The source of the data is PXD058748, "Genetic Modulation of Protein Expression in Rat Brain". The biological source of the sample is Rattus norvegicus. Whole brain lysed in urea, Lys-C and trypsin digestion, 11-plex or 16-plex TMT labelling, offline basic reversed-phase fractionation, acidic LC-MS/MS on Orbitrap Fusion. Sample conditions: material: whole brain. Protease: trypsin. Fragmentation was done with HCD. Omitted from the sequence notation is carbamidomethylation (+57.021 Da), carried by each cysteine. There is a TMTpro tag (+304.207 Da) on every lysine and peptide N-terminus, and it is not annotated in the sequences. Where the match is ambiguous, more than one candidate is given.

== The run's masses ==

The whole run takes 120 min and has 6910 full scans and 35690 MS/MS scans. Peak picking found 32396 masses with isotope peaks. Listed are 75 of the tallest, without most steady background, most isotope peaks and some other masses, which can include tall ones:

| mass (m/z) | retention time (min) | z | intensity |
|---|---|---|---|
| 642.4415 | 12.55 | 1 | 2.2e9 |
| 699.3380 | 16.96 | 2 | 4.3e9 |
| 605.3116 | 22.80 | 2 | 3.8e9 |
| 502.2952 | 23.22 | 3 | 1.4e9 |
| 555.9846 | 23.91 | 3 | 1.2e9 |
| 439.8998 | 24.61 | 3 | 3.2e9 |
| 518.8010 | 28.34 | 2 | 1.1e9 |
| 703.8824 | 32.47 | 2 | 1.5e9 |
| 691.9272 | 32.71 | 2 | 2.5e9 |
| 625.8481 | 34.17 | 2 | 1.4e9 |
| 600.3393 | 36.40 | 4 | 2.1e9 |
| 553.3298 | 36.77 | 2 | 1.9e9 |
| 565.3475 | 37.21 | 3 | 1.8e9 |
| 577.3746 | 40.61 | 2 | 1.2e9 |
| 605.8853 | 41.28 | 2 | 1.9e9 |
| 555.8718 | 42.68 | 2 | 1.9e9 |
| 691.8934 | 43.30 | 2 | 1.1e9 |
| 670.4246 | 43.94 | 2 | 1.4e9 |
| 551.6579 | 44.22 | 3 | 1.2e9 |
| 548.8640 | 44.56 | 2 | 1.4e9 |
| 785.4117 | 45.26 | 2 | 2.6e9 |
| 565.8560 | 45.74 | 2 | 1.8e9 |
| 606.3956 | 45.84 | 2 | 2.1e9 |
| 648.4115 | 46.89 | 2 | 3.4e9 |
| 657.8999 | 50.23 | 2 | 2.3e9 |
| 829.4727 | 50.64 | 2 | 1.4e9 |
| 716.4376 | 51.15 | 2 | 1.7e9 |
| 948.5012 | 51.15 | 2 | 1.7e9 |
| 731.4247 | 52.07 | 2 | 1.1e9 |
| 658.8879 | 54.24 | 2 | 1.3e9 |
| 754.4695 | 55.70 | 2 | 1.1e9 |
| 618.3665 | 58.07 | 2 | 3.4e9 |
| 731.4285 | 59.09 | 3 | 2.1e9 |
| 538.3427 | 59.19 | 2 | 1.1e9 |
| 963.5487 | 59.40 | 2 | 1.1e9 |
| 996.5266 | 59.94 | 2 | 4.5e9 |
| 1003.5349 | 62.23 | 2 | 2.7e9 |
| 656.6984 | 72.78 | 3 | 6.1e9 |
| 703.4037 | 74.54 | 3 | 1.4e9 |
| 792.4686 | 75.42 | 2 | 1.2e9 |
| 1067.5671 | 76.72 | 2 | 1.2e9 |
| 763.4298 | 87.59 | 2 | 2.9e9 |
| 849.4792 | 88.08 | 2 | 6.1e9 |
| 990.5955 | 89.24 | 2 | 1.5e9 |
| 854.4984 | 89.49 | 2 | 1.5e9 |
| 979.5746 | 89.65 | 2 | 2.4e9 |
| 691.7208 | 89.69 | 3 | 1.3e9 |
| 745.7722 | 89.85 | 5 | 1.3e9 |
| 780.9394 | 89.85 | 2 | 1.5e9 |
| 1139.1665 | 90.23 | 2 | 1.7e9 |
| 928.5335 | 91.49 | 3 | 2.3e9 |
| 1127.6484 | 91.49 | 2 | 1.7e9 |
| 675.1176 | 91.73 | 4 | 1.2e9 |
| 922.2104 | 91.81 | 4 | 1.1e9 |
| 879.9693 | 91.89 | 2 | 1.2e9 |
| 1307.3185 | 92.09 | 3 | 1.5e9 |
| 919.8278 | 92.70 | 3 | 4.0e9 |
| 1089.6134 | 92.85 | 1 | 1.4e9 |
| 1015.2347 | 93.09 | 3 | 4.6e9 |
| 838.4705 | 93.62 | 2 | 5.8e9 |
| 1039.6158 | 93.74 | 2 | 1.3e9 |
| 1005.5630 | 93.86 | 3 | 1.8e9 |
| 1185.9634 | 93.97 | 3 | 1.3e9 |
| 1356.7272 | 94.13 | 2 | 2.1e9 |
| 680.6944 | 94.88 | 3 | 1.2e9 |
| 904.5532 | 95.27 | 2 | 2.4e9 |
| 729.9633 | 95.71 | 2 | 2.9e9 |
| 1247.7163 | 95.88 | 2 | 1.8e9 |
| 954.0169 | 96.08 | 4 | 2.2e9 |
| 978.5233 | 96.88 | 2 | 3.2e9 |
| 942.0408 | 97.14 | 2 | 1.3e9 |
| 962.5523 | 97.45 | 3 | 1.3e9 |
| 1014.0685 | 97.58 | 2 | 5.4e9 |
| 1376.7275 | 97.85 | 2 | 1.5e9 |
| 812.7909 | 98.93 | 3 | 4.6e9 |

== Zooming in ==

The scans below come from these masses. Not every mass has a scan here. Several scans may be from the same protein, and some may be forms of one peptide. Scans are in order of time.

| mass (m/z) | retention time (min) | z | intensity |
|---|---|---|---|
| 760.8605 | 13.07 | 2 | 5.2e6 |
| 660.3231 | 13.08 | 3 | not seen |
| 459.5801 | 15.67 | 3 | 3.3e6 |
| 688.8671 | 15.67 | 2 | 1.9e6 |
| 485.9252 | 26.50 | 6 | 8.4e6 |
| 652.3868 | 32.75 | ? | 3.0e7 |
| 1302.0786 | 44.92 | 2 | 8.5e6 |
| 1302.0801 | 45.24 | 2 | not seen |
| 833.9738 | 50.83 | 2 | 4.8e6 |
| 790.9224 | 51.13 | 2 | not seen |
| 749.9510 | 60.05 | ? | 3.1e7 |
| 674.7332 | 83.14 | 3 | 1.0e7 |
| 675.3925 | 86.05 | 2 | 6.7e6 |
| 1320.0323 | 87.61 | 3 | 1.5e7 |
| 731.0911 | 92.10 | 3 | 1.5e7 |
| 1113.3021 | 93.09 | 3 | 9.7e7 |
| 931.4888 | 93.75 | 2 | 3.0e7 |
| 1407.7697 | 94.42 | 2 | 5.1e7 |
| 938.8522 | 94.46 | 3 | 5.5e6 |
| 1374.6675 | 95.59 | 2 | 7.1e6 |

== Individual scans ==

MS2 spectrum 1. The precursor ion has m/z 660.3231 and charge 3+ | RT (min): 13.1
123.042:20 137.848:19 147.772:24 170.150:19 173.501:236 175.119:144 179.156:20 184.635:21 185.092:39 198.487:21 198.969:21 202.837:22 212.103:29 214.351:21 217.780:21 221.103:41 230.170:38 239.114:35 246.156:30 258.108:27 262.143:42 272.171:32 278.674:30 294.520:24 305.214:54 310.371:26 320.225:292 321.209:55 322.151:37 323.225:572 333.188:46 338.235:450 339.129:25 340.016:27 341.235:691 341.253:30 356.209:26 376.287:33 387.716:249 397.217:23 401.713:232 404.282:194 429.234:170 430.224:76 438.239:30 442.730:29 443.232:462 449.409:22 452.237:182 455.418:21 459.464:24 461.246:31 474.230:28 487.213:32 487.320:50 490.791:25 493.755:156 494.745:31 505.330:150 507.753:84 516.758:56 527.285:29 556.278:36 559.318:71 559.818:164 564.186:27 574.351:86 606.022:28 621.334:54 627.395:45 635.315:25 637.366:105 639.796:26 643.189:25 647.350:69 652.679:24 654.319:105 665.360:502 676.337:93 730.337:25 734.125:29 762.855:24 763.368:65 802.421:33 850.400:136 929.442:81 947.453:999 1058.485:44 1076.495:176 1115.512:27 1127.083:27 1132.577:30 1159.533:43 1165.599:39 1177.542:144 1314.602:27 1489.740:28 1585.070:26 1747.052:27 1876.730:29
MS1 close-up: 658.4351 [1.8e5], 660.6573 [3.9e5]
Best hit: VTCHTEPSSSQQSAR - 0.99
Marked peaks:
- 175.12: y1
- 185.09: internal PS
- 221.10: internal HT-H2O
- 239.11: internal HT
- 246.16: y2
- 305.21: whole tag
- 333.19: y3
- 376.29: a1
- 401.71: b4^2
- 404.28: b1
- 443.23: y4-H2O
- 452.24: b5^2
- 461.25: y4
- 474.23: y9^2
- 487.21: internal PSSSQ
- 487.32: b2-H2O
- 505.33: b2
- 507.75: b6-H2O^2
- 516.76: b6^2
- 556.28: b7-H2O^2
- 637.37: a3
- 647.35: b3-H2O
- 654.32: precursor-H2O^3
- 665.36: b3
- 676.34: y6
- 763.37: y7
- 802.42: b4
- 850.40: y8
- 929.44: y9-H2O
- 947.45: y9
- 1058.49: y10-H2O
- 1076.50: y10
- 1159.53: y11-H2O
- 1177.54: y11
- 1314.60: y12

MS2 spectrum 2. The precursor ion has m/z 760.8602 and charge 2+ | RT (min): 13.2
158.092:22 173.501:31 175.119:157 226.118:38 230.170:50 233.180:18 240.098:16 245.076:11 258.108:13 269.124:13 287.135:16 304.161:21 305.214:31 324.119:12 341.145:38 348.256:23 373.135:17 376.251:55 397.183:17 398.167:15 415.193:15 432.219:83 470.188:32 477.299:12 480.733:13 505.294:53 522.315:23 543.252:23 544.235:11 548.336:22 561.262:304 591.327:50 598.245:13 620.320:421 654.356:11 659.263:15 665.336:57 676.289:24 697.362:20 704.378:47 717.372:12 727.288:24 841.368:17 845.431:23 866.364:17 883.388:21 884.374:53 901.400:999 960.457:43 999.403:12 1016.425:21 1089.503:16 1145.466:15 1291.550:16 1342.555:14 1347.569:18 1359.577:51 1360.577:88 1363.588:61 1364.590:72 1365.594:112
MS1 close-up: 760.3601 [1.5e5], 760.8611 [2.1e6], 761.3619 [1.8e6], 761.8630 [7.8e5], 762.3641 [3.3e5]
Best hit: AEDPQDEQER - 0.99
Marked peaks:
- 158.09: y1-NH3
- 175.12: y1
- 226.12: internal PQ
- 240.10: internal EQ-H2O
- 245.08: internal ED
- 258.11: internal EQ
- 287.14: y2-NH3
- 304.16: y2
- 305.21: whole tag
- 341.15: internal DPQ
- 348.26: a1
- 373.14: internal QDE
- 376.25: b1
- 415.19: y3-NH3
- 432.22: y3
- 470.19: internal EDPQ
- 477.30: a2
- 505.29: b2
- 543.25: y4-H2O
- 544.24: y4-NH3
- 561.26: y4
- 598.25: internal PQDEQ
- 620.32: b3
- 659.26: y5-NH3
- 676.29: y5
- 717.37: b4
- 727.29: internal PQDEQE
- 845.43: b5
- 883.39: y7-H2O
- 884.37: y7-NH3
- 901.40: y7
- 960.46: b6
- 999.40: y8-NH3
- 1016.43: y8
- 1089.50: b7
- 1145.47: y9

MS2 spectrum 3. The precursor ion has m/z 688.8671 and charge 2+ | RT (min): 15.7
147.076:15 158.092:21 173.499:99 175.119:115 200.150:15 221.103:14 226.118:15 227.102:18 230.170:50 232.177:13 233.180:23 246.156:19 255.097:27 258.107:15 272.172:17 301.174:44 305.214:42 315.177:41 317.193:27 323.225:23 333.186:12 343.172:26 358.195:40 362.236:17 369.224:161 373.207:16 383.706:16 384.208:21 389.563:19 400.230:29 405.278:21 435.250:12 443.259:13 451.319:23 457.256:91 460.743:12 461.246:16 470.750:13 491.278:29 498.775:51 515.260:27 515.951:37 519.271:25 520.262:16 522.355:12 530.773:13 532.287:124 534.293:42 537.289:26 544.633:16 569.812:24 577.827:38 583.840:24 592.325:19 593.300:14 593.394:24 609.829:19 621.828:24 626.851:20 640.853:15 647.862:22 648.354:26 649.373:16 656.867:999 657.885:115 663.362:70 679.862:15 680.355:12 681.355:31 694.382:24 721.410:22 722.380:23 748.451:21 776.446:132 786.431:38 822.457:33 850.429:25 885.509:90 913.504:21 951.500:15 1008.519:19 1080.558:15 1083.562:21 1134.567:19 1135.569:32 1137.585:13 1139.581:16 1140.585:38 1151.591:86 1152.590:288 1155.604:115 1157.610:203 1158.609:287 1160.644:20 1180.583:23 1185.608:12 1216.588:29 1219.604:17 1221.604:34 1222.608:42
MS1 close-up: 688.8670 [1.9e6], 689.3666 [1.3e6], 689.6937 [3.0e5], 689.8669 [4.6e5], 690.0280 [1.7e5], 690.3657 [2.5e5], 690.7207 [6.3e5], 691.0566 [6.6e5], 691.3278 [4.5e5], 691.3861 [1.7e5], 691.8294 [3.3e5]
Best hit: GETALHM(+15.99)AAR - 0.90
Marked peaks:
- 158.09: y1-NH3
- 175.12: y1
- 246.16: y2
- 305.21: whole tag
- 317.19: y3
- 362.24: b1
- 400.23: y4-CH4SO
- 457.26: b6^2
- 491.28: b2
- 530.77: b7^2
- 537.29: y5-CH4SO
- 592.33: b3
- 656.87: precursor-CH4SO^2
- 663.36: b4
- 679.86: precursor-H2O^2
- 680.36: precursor-NH3^2
- 721.41: y7-CH4SO
- 748.45: a5
- 776.45: b5
- 822.46: y8-CH4SO
- 885.51: a6
- 913.50: b6
- 951.50: y9-CH4SO

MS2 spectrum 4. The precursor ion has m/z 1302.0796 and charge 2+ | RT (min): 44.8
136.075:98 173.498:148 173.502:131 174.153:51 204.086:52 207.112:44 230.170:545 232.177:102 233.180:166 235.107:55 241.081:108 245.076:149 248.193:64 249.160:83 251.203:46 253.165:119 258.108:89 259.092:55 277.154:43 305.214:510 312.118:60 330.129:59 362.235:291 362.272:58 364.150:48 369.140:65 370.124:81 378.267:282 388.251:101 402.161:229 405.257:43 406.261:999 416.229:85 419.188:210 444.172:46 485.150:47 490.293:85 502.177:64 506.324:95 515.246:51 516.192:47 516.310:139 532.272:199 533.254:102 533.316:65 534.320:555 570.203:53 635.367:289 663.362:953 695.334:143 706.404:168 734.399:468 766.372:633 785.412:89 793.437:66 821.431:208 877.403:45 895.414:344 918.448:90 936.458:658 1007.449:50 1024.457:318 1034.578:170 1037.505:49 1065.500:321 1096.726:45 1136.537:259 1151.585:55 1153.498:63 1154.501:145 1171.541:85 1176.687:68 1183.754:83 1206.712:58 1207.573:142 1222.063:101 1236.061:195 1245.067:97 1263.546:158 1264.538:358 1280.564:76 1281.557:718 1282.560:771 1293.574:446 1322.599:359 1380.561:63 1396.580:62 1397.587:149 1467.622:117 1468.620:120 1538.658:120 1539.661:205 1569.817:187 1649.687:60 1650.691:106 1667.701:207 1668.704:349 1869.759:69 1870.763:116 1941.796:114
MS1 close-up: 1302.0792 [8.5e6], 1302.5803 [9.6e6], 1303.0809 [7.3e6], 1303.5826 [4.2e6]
Best hit: TQEASDEAADQEEEAYLRED - 0.99
Marked peaks:
- 136.08: imm. Y
- 207.11: internal AY-CO
- 235.11: internal AY
- 241.08: internal EE-H2O
- 245.08: y2-H2O
- 249.16: internal YL-CO
- 258.11: internal QE
- 259.09: internal EE
- 277.15: internal YL
- 305.21: whole tag
- 312.12: internal EEA-H2O
- 330.13: internal EEA
- 364.15: internal EAY
- 378.27: a1
- 402.16: y3-NH3
- 406.26: b1
- 419.19: y3
- 444.17: internal ADQE
- 502.18: internal DQEE
- 506.32: a2
- 515.25: y4-NH3
- 516.19: internal QEEE
- 516.31: b2-H2O
- 532.27: y4
- 534.32: b2
- 635.37: a3
- 663.36: b3
- 695.33: y5
- 706.40: a4
- 734.40: b4
- 766.37: y6
- 793.44: a5
- 821.43: b5
- 877.40: y7-H2O
- 895.41: y7
- 918.45: b6-H2O
- 936.46: b6
- 1024.46: y8
- 1037.51: a7
- 1065.50: b7
- 1136.54: b8
- 1153.50: y9
- 1207.57: b9
- 1263.55: y10-H2O
- 1264.54: y10-NH3
- 1281.56: y10
- 1282.56: y10 iso1
- 1293.57: precursor-NH3^2
- 1322.60: b10
- 1396.58: y11
- 1467.62: y12
- 1468.62: y12 iso1
- 1538.66: y13
- 1539.66: y13 iso1
- 1649.69: y14-H2O
- 1650.69: y14-H2O iso1
- 1667.70: y14
- 1668.70: y14 iso1
- 1869.76: y16
- 1870.76: y16 iso1

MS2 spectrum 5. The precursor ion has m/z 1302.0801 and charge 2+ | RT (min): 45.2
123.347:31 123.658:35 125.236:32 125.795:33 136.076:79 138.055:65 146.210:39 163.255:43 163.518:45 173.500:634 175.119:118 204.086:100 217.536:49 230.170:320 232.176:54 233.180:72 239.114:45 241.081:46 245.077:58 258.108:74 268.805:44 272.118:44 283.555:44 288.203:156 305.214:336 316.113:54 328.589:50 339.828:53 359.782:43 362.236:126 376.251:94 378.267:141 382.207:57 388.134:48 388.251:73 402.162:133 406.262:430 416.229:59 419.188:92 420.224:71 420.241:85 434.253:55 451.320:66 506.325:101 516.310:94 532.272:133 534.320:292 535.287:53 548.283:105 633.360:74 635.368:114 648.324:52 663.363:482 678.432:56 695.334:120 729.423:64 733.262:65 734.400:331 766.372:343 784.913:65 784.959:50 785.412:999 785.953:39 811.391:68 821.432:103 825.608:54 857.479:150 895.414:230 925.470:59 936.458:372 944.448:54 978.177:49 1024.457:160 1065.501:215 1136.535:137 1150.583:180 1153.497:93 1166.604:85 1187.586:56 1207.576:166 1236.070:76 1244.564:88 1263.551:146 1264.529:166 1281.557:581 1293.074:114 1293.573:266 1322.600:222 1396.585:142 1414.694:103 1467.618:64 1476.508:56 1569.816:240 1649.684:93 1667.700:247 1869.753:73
The same precursor as scan 4 and at about the same time. Recurring here: that scan's y7, y8, y9, y10, y11, y12, y14 and y16.
Best hit: TQEASDEAADQEEEAYLRED - 0.99
Marked peaks:
- 136.08: imm. Y
- 245.08: y2-H2O
- 258.11: internal QE
- 305.21: whole tag
- 316.11: internal DEA
- 378.27: a1
- 388.13: internal EEE
- 402.16: y3-NH3
- 406.26: b1
- 419.19: y3
- 506.33: a2
- 516.31: b2-H2O
- 532.27: y4
- 534.32: b2
- 635.37: a3
- 663.36: b3
- 695.33: y5
- 734.40: b4
- 766.37: y6
- 821.43: b5
- 895.41: y7
- 936.46: b6
- 1024.46: y8
- 1065.50: b7
- 1136.54: b8
- 1153.50: y9
- 1207.58: b9
- 1263.55: y10-H2O
- 1264.53: y10-NH3
- 1281.56: y10
- 1293.07: precursor-H2O^2
- 1293.57: precursor-NH3^2
- 1322.60: b10
- 1396.59: y11
- 1467.62: y12
- 1649.68: y14-H2O
- 1667.70: y14
- 1869.75: y16

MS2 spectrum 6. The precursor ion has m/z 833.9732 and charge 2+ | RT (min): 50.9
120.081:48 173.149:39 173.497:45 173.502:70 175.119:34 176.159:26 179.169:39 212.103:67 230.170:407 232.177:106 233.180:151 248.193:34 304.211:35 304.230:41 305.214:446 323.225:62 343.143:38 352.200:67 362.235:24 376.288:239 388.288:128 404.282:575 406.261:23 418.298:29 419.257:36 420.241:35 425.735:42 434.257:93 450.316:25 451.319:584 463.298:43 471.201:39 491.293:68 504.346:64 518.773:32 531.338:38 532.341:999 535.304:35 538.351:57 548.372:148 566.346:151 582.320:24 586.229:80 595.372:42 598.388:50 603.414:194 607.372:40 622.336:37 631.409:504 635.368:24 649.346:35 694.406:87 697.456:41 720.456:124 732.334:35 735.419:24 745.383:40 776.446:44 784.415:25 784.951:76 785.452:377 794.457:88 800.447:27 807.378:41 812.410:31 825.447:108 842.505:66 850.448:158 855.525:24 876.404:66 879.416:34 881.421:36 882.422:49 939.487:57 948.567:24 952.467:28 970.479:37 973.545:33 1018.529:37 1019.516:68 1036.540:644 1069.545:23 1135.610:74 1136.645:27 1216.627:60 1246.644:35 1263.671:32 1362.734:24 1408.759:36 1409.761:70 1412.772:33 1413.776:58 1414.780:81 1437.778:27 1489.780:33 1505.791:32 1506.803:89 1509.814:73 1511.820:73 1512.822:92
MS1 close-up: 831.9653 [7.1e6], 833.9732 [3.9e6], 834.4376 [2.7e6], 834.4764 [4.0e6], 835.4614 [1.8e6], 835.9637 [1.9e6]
Best hit: VQVPNMQDK - 0.99
Marked peaks:
- 212.10: internal PN
- 305.21: whole tag
- 343.14: internal PNM
- 376.29: a1
- 404.28: b1
- 451.32: y1
- 471.20: internal PNMQ
- 504.35: a2
- 518.77: y6^2
- 532.34: b2
- 566.35: y2
- 586.23: internal PNMQD
- 603.41: a3
- 631.41: b3
- 694.41: y3
- 825.45: y4
- 842.51: b5
- 939.49: y5
- 973.55: b6
- 1018.53: y6-H2O
- 1019.52: y6-NH3
- 1036.54: y6
- 1135.61: y7
- 1216.63: b8
- 1246.64: y8-NH3
- 1263.67: y8

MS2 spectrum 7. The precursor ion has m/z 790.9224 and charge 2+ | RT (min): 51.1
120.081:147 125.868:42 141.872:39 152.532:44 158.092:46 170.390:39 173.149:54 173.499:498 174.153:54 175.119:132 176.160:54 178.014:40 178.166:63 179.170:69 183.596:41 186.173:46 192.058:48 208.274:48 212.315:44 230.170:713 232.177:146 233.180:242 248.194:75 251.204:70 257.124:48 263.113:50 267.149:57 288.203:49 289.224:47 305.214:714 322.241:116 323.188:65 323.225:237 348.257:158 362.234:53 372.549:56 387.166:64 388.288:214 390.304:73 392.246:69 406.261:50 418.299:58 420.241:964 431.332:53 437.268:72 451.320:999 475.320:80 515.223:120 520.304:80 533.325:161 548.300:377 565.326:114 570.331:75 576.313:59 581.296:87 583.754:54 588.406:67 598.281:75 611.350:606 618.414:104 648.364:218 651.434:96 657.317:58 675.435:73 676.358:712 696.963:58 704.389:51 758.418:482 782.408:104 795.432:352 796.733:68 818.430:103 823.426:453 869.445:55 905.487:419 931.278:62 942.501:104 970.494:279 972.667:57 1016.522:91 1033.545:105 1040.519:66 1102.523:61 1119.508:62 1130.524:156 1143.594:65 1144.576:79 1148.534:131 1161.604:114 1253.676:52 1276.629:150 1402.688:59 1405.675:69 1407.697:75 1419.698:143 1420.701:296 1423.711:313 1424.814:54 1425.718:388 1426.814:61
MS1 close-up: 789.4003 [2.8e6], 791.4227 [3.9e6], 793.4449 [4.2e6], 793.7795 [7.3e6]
Best hit: DQQFFCK - 0.99
Marked peaks:
- 120.08: imm. F
- 257.12: internal QQ
- 305.21: whole tag
- 392.25: a1
- 420.24: b1
- 451.32: y1
- 520.30: a2
- 548.30: b2
- 611.35: y2
- 648.36: a3
- 676.36: b3
- 758.42: y3
- 782.41: precursor-NH3^2
- 795.43: a4
- 823.43: b4
- 905.49: y4
- 942.50: a5
- 970.49: b5
- 1016.52: y5-NH3
- 1033.55: y5
- 1102.52: a6
- 1130.52: b6
- 1144.58: y6-NH3
- 1161.60: y6

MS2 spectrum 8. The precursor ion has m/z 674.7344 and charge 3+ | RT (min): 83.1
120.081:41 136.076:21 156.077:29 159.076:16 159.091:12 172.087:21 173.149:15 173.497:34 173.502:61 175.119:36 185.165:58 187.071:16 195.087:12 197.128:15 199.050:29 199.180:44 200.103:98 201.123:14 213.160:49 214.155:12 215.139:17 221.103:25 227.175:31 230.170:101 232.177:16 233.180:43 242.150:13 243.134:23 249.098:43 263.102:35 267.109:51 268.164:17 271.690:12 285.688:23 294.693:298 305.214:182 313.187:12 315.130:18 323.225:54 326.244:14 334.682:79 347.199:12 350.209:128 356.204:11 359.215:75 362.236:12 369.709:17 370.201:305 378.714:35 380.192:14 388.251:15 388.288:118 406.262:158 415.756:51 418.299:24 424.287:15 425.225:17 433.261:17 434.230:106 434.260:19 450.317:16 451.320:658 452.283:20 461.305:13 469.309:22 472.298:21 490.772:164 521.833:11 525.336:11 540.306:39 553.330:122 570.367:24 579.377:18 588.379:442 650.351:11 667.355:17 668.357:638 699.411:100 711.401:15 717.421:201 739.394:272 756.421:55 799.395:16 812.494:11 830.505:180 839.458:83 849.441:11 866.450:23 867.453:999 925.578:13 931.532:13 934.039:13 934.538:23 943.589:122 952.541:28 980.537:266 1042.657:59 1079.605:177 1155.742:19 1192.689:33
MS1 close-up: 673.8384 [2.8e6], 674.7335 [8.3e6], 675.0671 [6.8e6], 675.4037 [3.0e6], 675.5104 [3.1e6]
Best hit: TFDAQIVIIEHK - 0.99
Marked peaks:
- 120.08: imm. F
- 159.08: internal DA-CO
- 185.17: internal IV-CO
- 187.07: internal DA
- 199.18: internal II-CO
- 200.10: internal AQ
- 213.16: internal IV
- 214.16: internal QI-CO
- 215.14: internal IE-CO
- 227.18: internal II
- 242.15: internal QI
- 243.13: internal IE
- 249.10: internal EH-H2O
- 263.10: internal FD
- 267.11: internal EH
- 294.69: y2^2
- 305.21: whole tag
- 313.19: internal AQI
- 315.13: internal DAQ
- 326.24: internal IVI
- 350.21: y3-H2O^2
- 359.22: y3^2
- 380.19: internal IEH
- 406.26: b1
- 415.76: y4^2
- 451.32: y1
- 452.28: y9^3
- 472.30: y5^2
- 521.83: y6^2
- 525.34: a2
- 553.33: b2
- 570.37: y2-H2O
- 588.38: y2
- 650.35: b3-H2O
- 668.36: b3
- 699.41: y3-H2O
- 711.40: a4
- 717.42: y3
- 739.39: b4
- 812.49: y4-H2O
- 830.51: y4
- 839.46: a5
- 849.44: b5-H2O
- 867.45: b5
- 925.58: y5-H2O
- 943.59: y5
- 952.54: a6
- 980.54: b6
- 1042.66: y6
- 1079.61: b7
- 1155.74: y7
- 1192.69: b8

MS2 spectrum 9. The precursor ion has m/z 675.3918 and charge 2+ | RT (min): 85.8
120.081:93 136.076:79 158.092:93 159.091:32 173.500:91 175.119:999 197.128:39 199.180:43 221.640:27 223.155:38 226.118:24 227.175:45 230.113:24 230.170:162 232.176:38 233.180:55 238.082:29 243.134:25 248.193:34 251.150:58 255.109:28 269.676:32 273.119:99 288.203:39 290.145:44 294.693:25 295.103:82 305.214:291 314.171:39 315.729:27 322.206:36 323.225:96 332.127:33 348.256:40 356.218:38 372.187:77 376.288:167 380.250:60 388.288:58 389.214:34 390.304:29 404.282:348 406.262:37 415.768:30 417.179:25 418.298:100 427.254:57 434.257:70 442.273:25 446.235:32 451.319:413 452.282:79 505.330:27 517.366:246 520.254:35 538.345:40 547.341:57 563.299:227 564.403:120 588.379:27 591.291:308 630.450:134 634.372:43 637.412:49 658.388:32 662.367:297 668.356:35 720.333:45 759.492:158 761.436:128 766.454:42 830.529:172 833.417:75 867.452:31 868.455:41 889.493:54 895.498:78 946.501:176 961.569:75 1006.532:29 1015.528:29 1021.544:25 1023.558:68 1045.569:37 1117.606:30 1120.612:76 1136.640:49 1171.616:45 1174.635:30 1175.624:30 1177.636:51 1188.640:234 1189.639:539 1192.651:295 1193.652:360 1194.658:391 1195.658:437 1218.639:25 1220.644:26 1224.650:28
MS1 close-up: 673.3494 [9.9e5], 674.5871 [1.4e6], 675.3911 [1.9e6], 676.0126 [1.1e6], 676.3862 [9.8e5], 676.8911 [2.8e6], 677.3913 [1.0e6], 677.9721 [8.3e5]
Best hit: VLIEAMVDR - 0.99
Marked peaks:
- 158.09: y1-NH3
- 175.12: y1
- 273.12: y2-NH3
- 290.15: y2
- 305.21: whole tag
- 314.17: internal IEA
- 332.13: internal EAM
- 356.22: internal LIE
- 372.19: y3-NH3
- 376.29: a1
- 389.21: y3
- 404.28: b1
- 417.18: internal AMVD
- 427.25: internal LIEA
- 517.37: b2
- 520.25: y4
- 591.29: y5
- 630.45: b3
- 720.33: y6
- 759.49: b4
- 830.53: b5
- 833.42: y7
- 946.50: y8
- 961.57: b6
Further peaks fit a co-eluting peptide: EEVVQLQEEVHLLR, charge 3, m/z 675.72; its peaks: y2 288.20, y4 538.35, b2 563.30, y5 637.41, b3 662.37, b4 761.44, y6 766.45, b5 889.49, y7 895.50, y8 1023.56, y9 1136.64

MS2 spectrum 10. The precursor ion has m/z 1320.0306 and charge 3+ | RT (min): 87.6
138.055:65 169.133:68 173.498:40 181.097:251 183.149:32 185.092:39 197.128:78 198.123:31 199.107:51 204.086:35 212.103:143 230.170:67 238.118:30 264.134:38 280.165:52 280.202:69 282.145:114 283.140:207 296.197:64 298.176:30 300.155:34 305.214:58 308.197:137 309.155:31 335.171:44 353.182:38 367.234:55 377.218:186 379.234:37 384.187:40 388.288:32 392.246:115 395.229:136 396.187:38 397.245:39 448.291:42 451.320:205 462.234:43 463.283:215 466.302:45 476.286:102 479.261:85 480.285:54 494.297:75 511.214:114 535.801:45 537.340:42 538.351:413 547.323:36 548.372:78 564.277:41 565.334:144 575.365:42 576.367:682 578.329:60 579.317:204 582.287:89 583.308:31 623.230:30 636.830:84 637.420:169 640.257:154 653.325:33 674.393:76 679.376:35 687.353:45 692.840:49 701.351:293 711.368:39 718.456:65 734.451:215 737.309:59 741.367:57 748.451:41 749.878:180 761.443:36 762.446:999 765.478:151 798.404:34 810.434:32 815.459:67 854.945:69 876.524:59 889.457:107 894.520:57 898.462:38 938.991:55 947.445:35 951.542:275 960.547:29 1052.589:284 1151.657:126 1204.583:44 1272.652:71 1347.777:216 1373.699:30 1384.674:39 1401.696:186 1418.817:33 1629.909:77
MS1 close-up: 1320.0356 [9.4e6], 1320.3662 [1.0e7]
Best hit: SALWPM(+15.99)QSDEPPLSVAPTTPNAPVVTGEQVSK - 0.90
Marked peaks:
- 169.13: internal PV-CO
- 181.10: internal PT-H2O
- 197.13: internal PV
- 199.11: internal PT
- 212.10: internal PN
- 280.17: internal PLS-H2O
- 282.15: internal PTT-H2O
- 283.14: internal PNA
- 296.20: internal PVV
- 298.18: internal PLS
- 300.16: internal PTT
- 305.21: whole tag
- 308.20: internal PPL
- 367.23: internal APVV
- 384.19: internal TPNA
- 392.25: b1
- 395.23: internal PPLS
- 397.25: internal PLSV
- 451.32: y1
- 463.28: b2
- 479.26: internal PNAPV
- 494.30: internal PPLSV
- 538.35: y2
- 548.37: a3
- 565.33: internal PPLSVA
- 576.37: b3
- 578.33: internal PNAPVV
- 582.29: internal PTTPNA
- 583.31: internal PVVTGE
- 637.42: y3
- 674.39: y10^2
- 734.45: a4
- 748.45: y4-NH3
- 762.45: b4
- 765.48: y4
- 815.46: y13^2
- 894.52: y5
- 951.54: y6
- 1052.59: y7
- 1151.66: y8
- 1272.65: b9-CH4SO
- 1347.78: y10
- 1401.70: b10-CH4SO
- 1418.82: y11
- 1629.91: y13

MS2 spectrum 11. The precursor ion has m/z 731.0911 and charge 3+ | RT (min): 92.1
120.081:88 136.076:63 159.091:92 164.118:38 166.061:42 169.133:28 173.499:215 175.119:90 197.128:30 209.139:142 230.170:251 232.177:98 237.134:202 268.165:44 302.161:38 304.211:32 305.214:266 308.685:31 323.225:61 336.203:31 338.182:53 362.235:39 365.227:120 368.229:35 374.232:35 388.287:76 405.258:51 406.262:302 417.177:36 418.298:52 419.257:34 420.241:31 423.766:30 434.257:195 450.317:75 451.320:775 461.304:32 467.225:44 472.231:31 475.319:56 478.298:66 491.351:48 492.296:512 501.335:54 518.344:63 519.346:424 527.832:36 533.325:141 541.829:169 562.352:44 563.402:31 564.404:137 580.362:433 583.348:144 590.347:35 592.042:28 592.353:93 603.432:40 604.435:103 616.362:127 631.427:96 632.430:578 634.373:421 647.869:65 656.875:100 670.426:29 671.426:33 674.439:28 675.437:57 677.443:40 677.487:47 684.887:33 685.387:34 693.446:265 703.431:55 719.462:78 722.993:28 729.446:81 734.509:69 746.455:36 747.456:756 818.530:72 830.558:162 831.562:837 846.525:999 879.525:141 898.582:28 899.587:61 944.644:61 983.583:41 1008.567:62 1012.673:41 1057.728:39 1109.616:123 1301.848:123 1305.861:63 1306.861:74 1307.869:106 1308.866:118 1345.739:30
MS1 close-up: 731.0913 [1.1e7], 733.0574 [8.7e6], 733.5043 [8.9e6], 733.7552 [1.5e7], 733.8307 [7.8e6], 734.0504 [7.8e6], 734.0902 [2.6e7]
Best hit: EVTLVHVTEWIEK - 0.99
Marked peaks:
- 159.09: imm. W
- 209.14: internal VH-CO
- 237.13: internal VH
- 305.21: whole tag
- 336.20: internal VHV
- 338.18: internal HVT
- 406.26: a1
- 417.18: internal TEW
- 434.26: b1
- 451.32: y1
- 467.23: internal HVTE
- 492.30: b6^2
- 533.33: b2
- 541.83: b7^2
- 562.35: y2-H2O
- 580.36: y2
- 583.35: b8-H2O^2
- 592.35: b8^2
- 616.36: b3-H2O
- 634.37: b3
- 647.87: b9-H2O^2
- 656.88: b9^2
- 675.44: y3-H2O
- 693.45: y3
- 719.46: a4
- 729.45: b4-H2O
- 747.46: b4
- 818.53: a5
- 846.53: b5
- 879.53: y4
- 983.58: b6
- 1008.57: y5
- 1109.62: y6
- 1345.74: y8

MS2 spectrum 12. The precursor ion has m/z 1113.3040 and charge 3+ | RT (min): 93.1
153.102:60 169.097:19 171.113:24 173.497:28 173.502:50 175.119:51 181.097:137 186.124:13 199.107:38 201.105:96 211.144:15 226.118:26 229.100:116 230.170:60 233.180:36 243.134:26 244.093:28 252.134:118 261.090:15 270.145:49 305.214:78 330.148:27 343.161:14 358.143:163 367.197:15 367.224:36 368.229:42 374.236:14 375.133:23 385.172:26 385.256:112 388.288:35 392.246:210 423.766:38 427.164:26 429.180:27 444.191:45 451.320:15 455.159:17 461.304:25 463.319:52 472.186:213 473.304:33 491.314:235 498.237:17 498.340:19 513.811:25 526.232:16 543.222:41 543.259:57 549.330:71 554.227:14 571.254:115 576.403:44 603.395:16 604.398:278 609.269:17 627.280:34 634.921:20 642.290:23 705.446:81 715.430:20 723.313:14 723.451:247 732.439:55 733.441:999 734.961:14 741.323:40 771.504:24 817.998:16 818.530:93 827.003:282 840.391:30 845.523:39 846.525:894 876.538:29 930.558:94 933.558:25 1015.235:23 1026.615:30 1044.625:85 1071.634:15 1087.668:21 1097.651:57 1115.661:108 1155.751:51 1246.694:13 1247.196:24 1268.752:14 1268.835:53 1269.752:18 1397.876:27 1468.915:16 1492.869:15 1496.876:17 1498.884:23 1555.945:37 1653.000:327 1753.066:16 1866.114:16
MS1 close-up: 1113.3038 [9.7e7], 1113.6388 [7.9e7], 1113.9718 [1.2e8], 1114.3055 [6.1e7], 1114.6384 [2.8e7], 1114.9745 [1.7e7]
Best hit: SVIEIPTAPMENVPSAEIKPQIPIR - 0.99
Marked peaks:
- 169.10: internal AP
- 171.11: internal PT-CO
- 175.12: y1
- 181.10: internal PT-H2O
- 199.11: internal PT
- 201.11: internal PM-CO
- 211.14: internal IP
- 226.12: internal PQ
- 229.10: internal PM
- 243.13: internal IE
- 244.09: internal EN
- 252.13: internal PTA-H2O
- 261.09: internal ME
- 270.15: internal PTA
- 305.21: whole tag
- 343.16: internal ENV
- 358.14: internal PME
- 367.20: internal PTAP
- 368.23: y3-NH3
- 375.13: internal MEN
- 385.17: internal PSAE
- 385.26: y3
- 392.25: b1
- 429.18: internal APME
- 463.32: a2
- 472.19: internal PMEN
- 473.30: b2-H2O
- 491.31: b2
- 498.24: internal PTAPM
- 498.34: y4
- 571.25: internal PMENV
- 576.40: a3
- 604.40: b3
- 627.28: internal PTAPME
- 634.92: y8^2
- 705.45: a4
- 715.43: b4-H2O
- 723.45: y6
- 733.44: b4
- 734.96: y10^2
- 771.50: internal IKPQ
- 818.00: y12-H2O^2
- 818.53: a5
- 827.00: y12^2
- 846.53: b5
- 876.54: y13^2
- 930.56: internal PSAEIK
- 933.56: y14^2
- 1026.62: b7-H2O
- 1044.63: b7
- 1087.67: a8
- 1097.65: b8-H2O
- 1115.66: b8
- 1155.75: y7
- 1246.69: y20^2
- 1247.20: y20^2 iso1
- 1268.84: y8
- 1397.88: y9
- 1468.92: y10
- 1555.95: y11
- 1653.00: y12
- 1866.11: y14

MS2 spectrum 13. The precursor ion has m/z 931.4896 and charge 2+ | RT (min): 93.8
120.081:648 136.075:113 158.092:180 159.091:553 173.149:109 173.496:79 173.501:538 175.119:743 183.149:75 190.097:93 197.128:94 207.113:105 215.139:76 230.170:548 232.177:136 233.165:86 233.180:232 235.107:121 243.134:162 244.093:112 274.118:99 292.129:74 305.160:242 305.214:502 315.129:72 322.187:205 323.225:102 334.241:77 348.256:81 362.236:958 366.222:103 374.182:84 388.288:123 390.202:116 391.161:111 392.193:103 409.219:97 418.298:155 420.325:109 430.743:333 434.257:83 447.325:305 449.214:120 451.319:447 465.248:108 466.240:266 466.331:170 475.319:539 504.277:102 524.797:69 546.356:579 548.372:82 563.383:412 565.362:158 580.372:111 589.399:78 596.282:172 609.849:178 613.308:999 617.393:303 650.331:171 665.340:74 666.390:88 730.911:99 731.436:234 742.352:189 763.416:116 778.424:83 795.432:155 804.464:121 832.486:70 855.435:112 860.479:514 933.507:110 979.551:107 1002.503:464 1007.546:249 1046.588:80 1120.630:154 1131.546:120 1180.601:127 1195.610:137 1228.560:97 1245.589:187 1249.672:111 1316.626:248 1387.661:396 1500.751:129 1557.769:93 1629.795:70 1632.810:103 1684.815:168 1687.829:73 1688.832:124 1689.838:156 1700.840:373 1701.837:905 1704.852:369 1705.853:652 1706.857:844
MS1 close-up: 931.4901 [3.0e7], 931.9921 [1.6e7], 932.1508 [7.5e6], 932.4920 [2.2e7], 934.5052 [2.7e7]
Best hit: GIAANEFLEFGSFR - 0.99
Marked peaks:
- 120.08: imm. F
- 158.09: y1-NH3
- 175.12: y1
- 207.11: internal SF-CO
- 215.14: internal LE-CO
- 235.11: internal SF
- 243.13: internal LE
- 244.09: internal NE
- 274.12: internal FGS-H2O
- 292.13: internal FGS
- 305.16: y2-NH3
- 305.21: whole tag
- 315.13: internal ANE
- 322.19: y2
- 334.24: a1
- 362.24: b1
- 390.20: internal EFL
- 391.16: internal NEF
- 392.19: y3-NH3
- 409.22: y3
- 447.33: a2
- 449.21: y4-NH3
- 466.24: y4
- 475.32: b2
- 546.36: b3
- 589.40: a4
- 596.28: y5-NH3
- 613.31: y5
- 617.39: b4
- 731.44: b5
- 742.35: y6
- 832.49: a6
- 855.44: y7
- 860.48: b6
- 979.55: a7
- 1002.50: y8
- 1007.55: b7
- 1120.63: b8
- 1131.55: y9
- 1228.56: y10-NH3
- 1245.59: y10
- 1249.67: b9
- 1316.63: y11
- 1387.66: y12
- 1500.75: y13

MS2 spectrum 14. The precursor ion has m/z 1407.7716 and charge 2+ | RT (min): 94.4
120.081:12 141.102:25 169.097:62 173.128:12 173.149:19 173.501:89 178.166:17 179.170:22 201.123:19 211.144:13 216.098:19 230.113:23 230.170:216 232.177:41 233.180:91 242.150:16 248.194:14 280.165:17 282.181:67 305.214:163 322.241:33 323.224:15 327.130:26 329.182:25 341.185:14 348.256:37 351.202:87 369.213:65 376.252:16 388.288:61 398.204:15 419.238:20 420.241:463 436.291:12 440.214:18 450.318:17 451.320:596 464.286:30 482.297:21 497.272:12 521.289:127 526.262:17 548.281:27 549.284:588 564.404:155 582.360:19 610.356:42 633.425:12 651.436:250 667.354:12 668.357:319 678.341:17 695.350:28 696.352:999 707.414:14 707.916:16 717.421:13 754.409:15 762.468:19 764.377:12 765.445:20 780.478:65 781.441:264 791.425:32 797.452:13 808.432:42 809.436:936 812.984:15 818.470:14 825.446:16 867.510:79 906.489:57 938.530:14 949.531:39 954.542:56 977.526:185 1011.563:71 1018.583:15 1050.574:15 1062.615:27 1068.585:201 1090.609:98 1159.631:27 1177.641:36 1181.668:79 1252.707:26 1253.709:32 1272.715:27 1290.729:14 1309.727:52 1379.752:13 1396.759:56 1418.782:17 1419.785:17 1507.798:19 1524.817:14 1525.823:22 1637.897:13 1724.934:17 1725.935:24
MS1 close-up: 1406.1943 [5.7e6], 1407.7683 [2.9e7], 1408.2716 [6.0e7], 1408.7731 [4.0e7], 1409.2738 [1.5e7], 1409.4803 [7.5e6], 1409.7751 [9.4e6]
Best hit: DEFLPALSLQSGALGGSSESLK - 0.99
Marked peaks:
- 120.08: imm. F
- 141.10: internal PA-CO
- 169.10: internal PA
- 173.13: internal LS-CO
- 201.12: internal LS
- 211.14: internal LP
- 216.10: internal QS
- 242.15: internal LQ
- 282.18: internal LPA
- 305.21: whole tag
- 329.18: internal SLQ
- 369.21: internal PALS
- 420.24: b1
- 451.32: y1
- 482.30: internal PALSL
- 521.29: a2
- 549.28: b2
- 564.40: y2
- 610.36: internal PALSLQ
- 633.43: y3-H2O
- 651.44: y3
- 668.36: a3
- 678.34: b3-H2O
- 696.35: b3
- 762.47: y4-H2O
- 780.48: y4
- 781.44: a4
- 791.43: b4-H2O
- 809.44: b4
- 867.51: y5
- 906.49: b5
- 949.53: a6
- 954.54: y6
- 977.53: b6
- 1011.56: y7
- 1050.57: y8-H2O
- 1062.62: a7
- 1068.59: y8
- 1090.61: b7
- 1159.63: b8-H2O
- 1177.64: b8
- 1181.67: y9
- 1252.71: y10
- 1253.71: y10 iso1
- 1272.72: b9-H2O
- 1290.73: b9
- 1309.73: y11
- 1396.76: y12
- 1418.78: b10
- 1419.79: b10 iso1
- 1507.80: y13-NH3
- 1524.82: y13
- 1525.82: y13 iso1
- 1637.90: y14
- 1724.93: y15
- 1725.94: y15 iso1

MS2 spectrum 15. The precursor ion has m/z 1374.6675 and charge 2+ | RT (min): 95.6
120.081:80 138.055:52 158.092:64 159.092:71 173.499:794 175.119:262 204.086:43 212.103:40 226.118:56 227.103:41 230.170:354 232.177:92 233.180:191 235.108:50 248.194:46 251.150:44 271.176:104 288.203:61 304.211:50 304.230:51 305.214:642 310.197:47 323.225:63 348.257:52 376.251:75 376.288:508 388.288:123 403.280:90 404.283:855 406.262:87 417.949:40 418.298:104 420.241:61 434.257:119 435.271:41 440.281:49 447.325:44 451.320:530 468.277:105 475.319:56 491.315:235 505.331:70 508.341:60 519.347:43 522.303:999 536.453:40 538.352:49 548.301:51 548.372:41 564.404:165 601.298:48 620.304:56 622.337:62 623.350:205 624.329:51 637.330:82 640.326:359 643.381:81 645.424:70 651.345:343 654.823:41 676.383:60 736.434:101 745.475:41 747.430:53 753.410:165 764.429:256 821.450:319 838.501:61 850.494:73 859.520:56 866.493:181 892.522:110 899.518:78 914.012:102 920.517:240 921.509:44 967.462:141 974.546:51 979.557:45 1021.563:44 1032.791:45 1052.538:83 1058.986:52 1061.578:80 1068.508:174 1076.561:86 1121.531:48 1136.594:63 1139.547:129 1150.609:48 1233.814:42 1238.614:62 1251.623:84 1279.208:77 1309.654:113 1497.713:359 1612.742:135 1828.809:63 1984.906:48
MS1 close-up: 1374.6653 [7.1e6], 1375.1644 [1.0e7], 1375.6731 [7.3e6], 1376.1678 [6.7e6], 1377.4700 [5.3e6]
Best hit: VSCLGVTDDGMAVATGSWDSFLR - 0.99
Marked peaks:
- 120.08: imm. F
- 158.09: y1-NH3
- 159.09: imm. W
- 175.12: y1
- 235.11: internal SF
- 271.18: y2-NH3
- 288.20: y2
- 305.21: whole tag
- 376.29: a1
- 404.28: b1
- 435.27: y3
- 491.32: b2
- 522.30: y4
- 620.30: y5-NH3
- 623.35: a3
- 637.33: y5
- 651.35: b3
- 736.43: a4
- 764.43: b4
- 821.45: b5
- 892.52: a6
- 920.52: b6
- 967.46: y8
- 1021.56: b7
- 1068.51: y9
- 1121.53: y10-H2O
- 1136.59: b8
- 1139.55: y10
- 1238.61: y11
- 1251.62: b9
- 1309.65: y12
- 1497.71: y14
- 1612.74: y15
- 1828.81: y17
- 1984.91: y19

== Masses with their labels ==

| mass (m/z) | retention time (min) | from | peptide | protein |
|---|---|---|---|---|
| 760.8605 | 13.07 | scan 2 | AEDPQDEQER | Ank2 |
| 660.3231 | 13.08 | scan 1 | VTCHTEPSSSQQSAR | Apc |
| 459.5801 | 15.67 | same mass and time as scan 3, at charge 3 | GETALHM(+15.99)AAR | Ank2 |
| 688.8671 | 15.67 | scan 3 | GETALHM(+15.99)AAR | Ank2 |
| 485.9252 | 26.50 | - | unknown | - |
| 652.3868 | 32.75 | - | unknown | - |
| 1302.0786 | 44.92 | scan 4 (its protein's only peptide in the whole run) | TQEASDEAADQEEEAYLRED | Diablo (rests on one peptide) |
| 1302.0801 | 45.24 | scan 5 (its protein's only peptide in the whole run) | TQEASDEAADQEEEAYLRED | Diablo (rests on one peptide) |
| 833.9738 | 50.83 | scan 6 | VQVPNMQDK | Sf3a1 |
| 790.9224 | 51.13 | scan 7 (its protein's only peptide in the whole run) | DQQFFCK | Stat2 (rests on one peptide) |
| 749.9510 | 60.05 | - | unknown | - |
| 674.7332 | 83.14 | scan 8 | TFDAQIVIIEHK | Gspt1 |
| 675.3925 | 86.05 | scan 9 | VLIEAMVDR | Asl |
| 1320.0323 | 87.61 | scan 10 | SALWPM(+15.99)QSDEPPLSVAPTTPNAPVVTGEQVSK | Ank2 |
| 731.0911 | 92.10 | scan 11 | EVTLVHVTEWIEK | Tex2 |
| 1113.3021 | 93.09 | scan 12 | SVIEIPTAPMENVPSAEIKPQIPIR | Ank2 |
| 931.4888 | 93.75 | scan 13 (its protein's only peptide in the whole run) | GIAANEFLEFGSFR | Mpp1 (rests on one peptide) |
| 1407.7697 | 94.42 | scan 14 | DEFLPALSLQSGALGGSSESLK | Ank2 |
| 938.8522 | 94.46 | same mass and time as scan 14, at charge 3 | DEFLPALSLQSGALGGSSESLK | Ank2 |
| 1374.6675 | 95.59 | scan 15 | VSCLGVTDDGMAVATGSWDSFLR | Gnb4 |

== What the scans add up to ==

- Scans 2, 3, 10, 12 and 14: 5 peptides of Ankyrin 2 (Ank2, A0A0G2KAS9). These scans cover residues 479-488, 2202-2223, 3012-3043, 3290-3314 and 3566-3575 of its 4013 residues.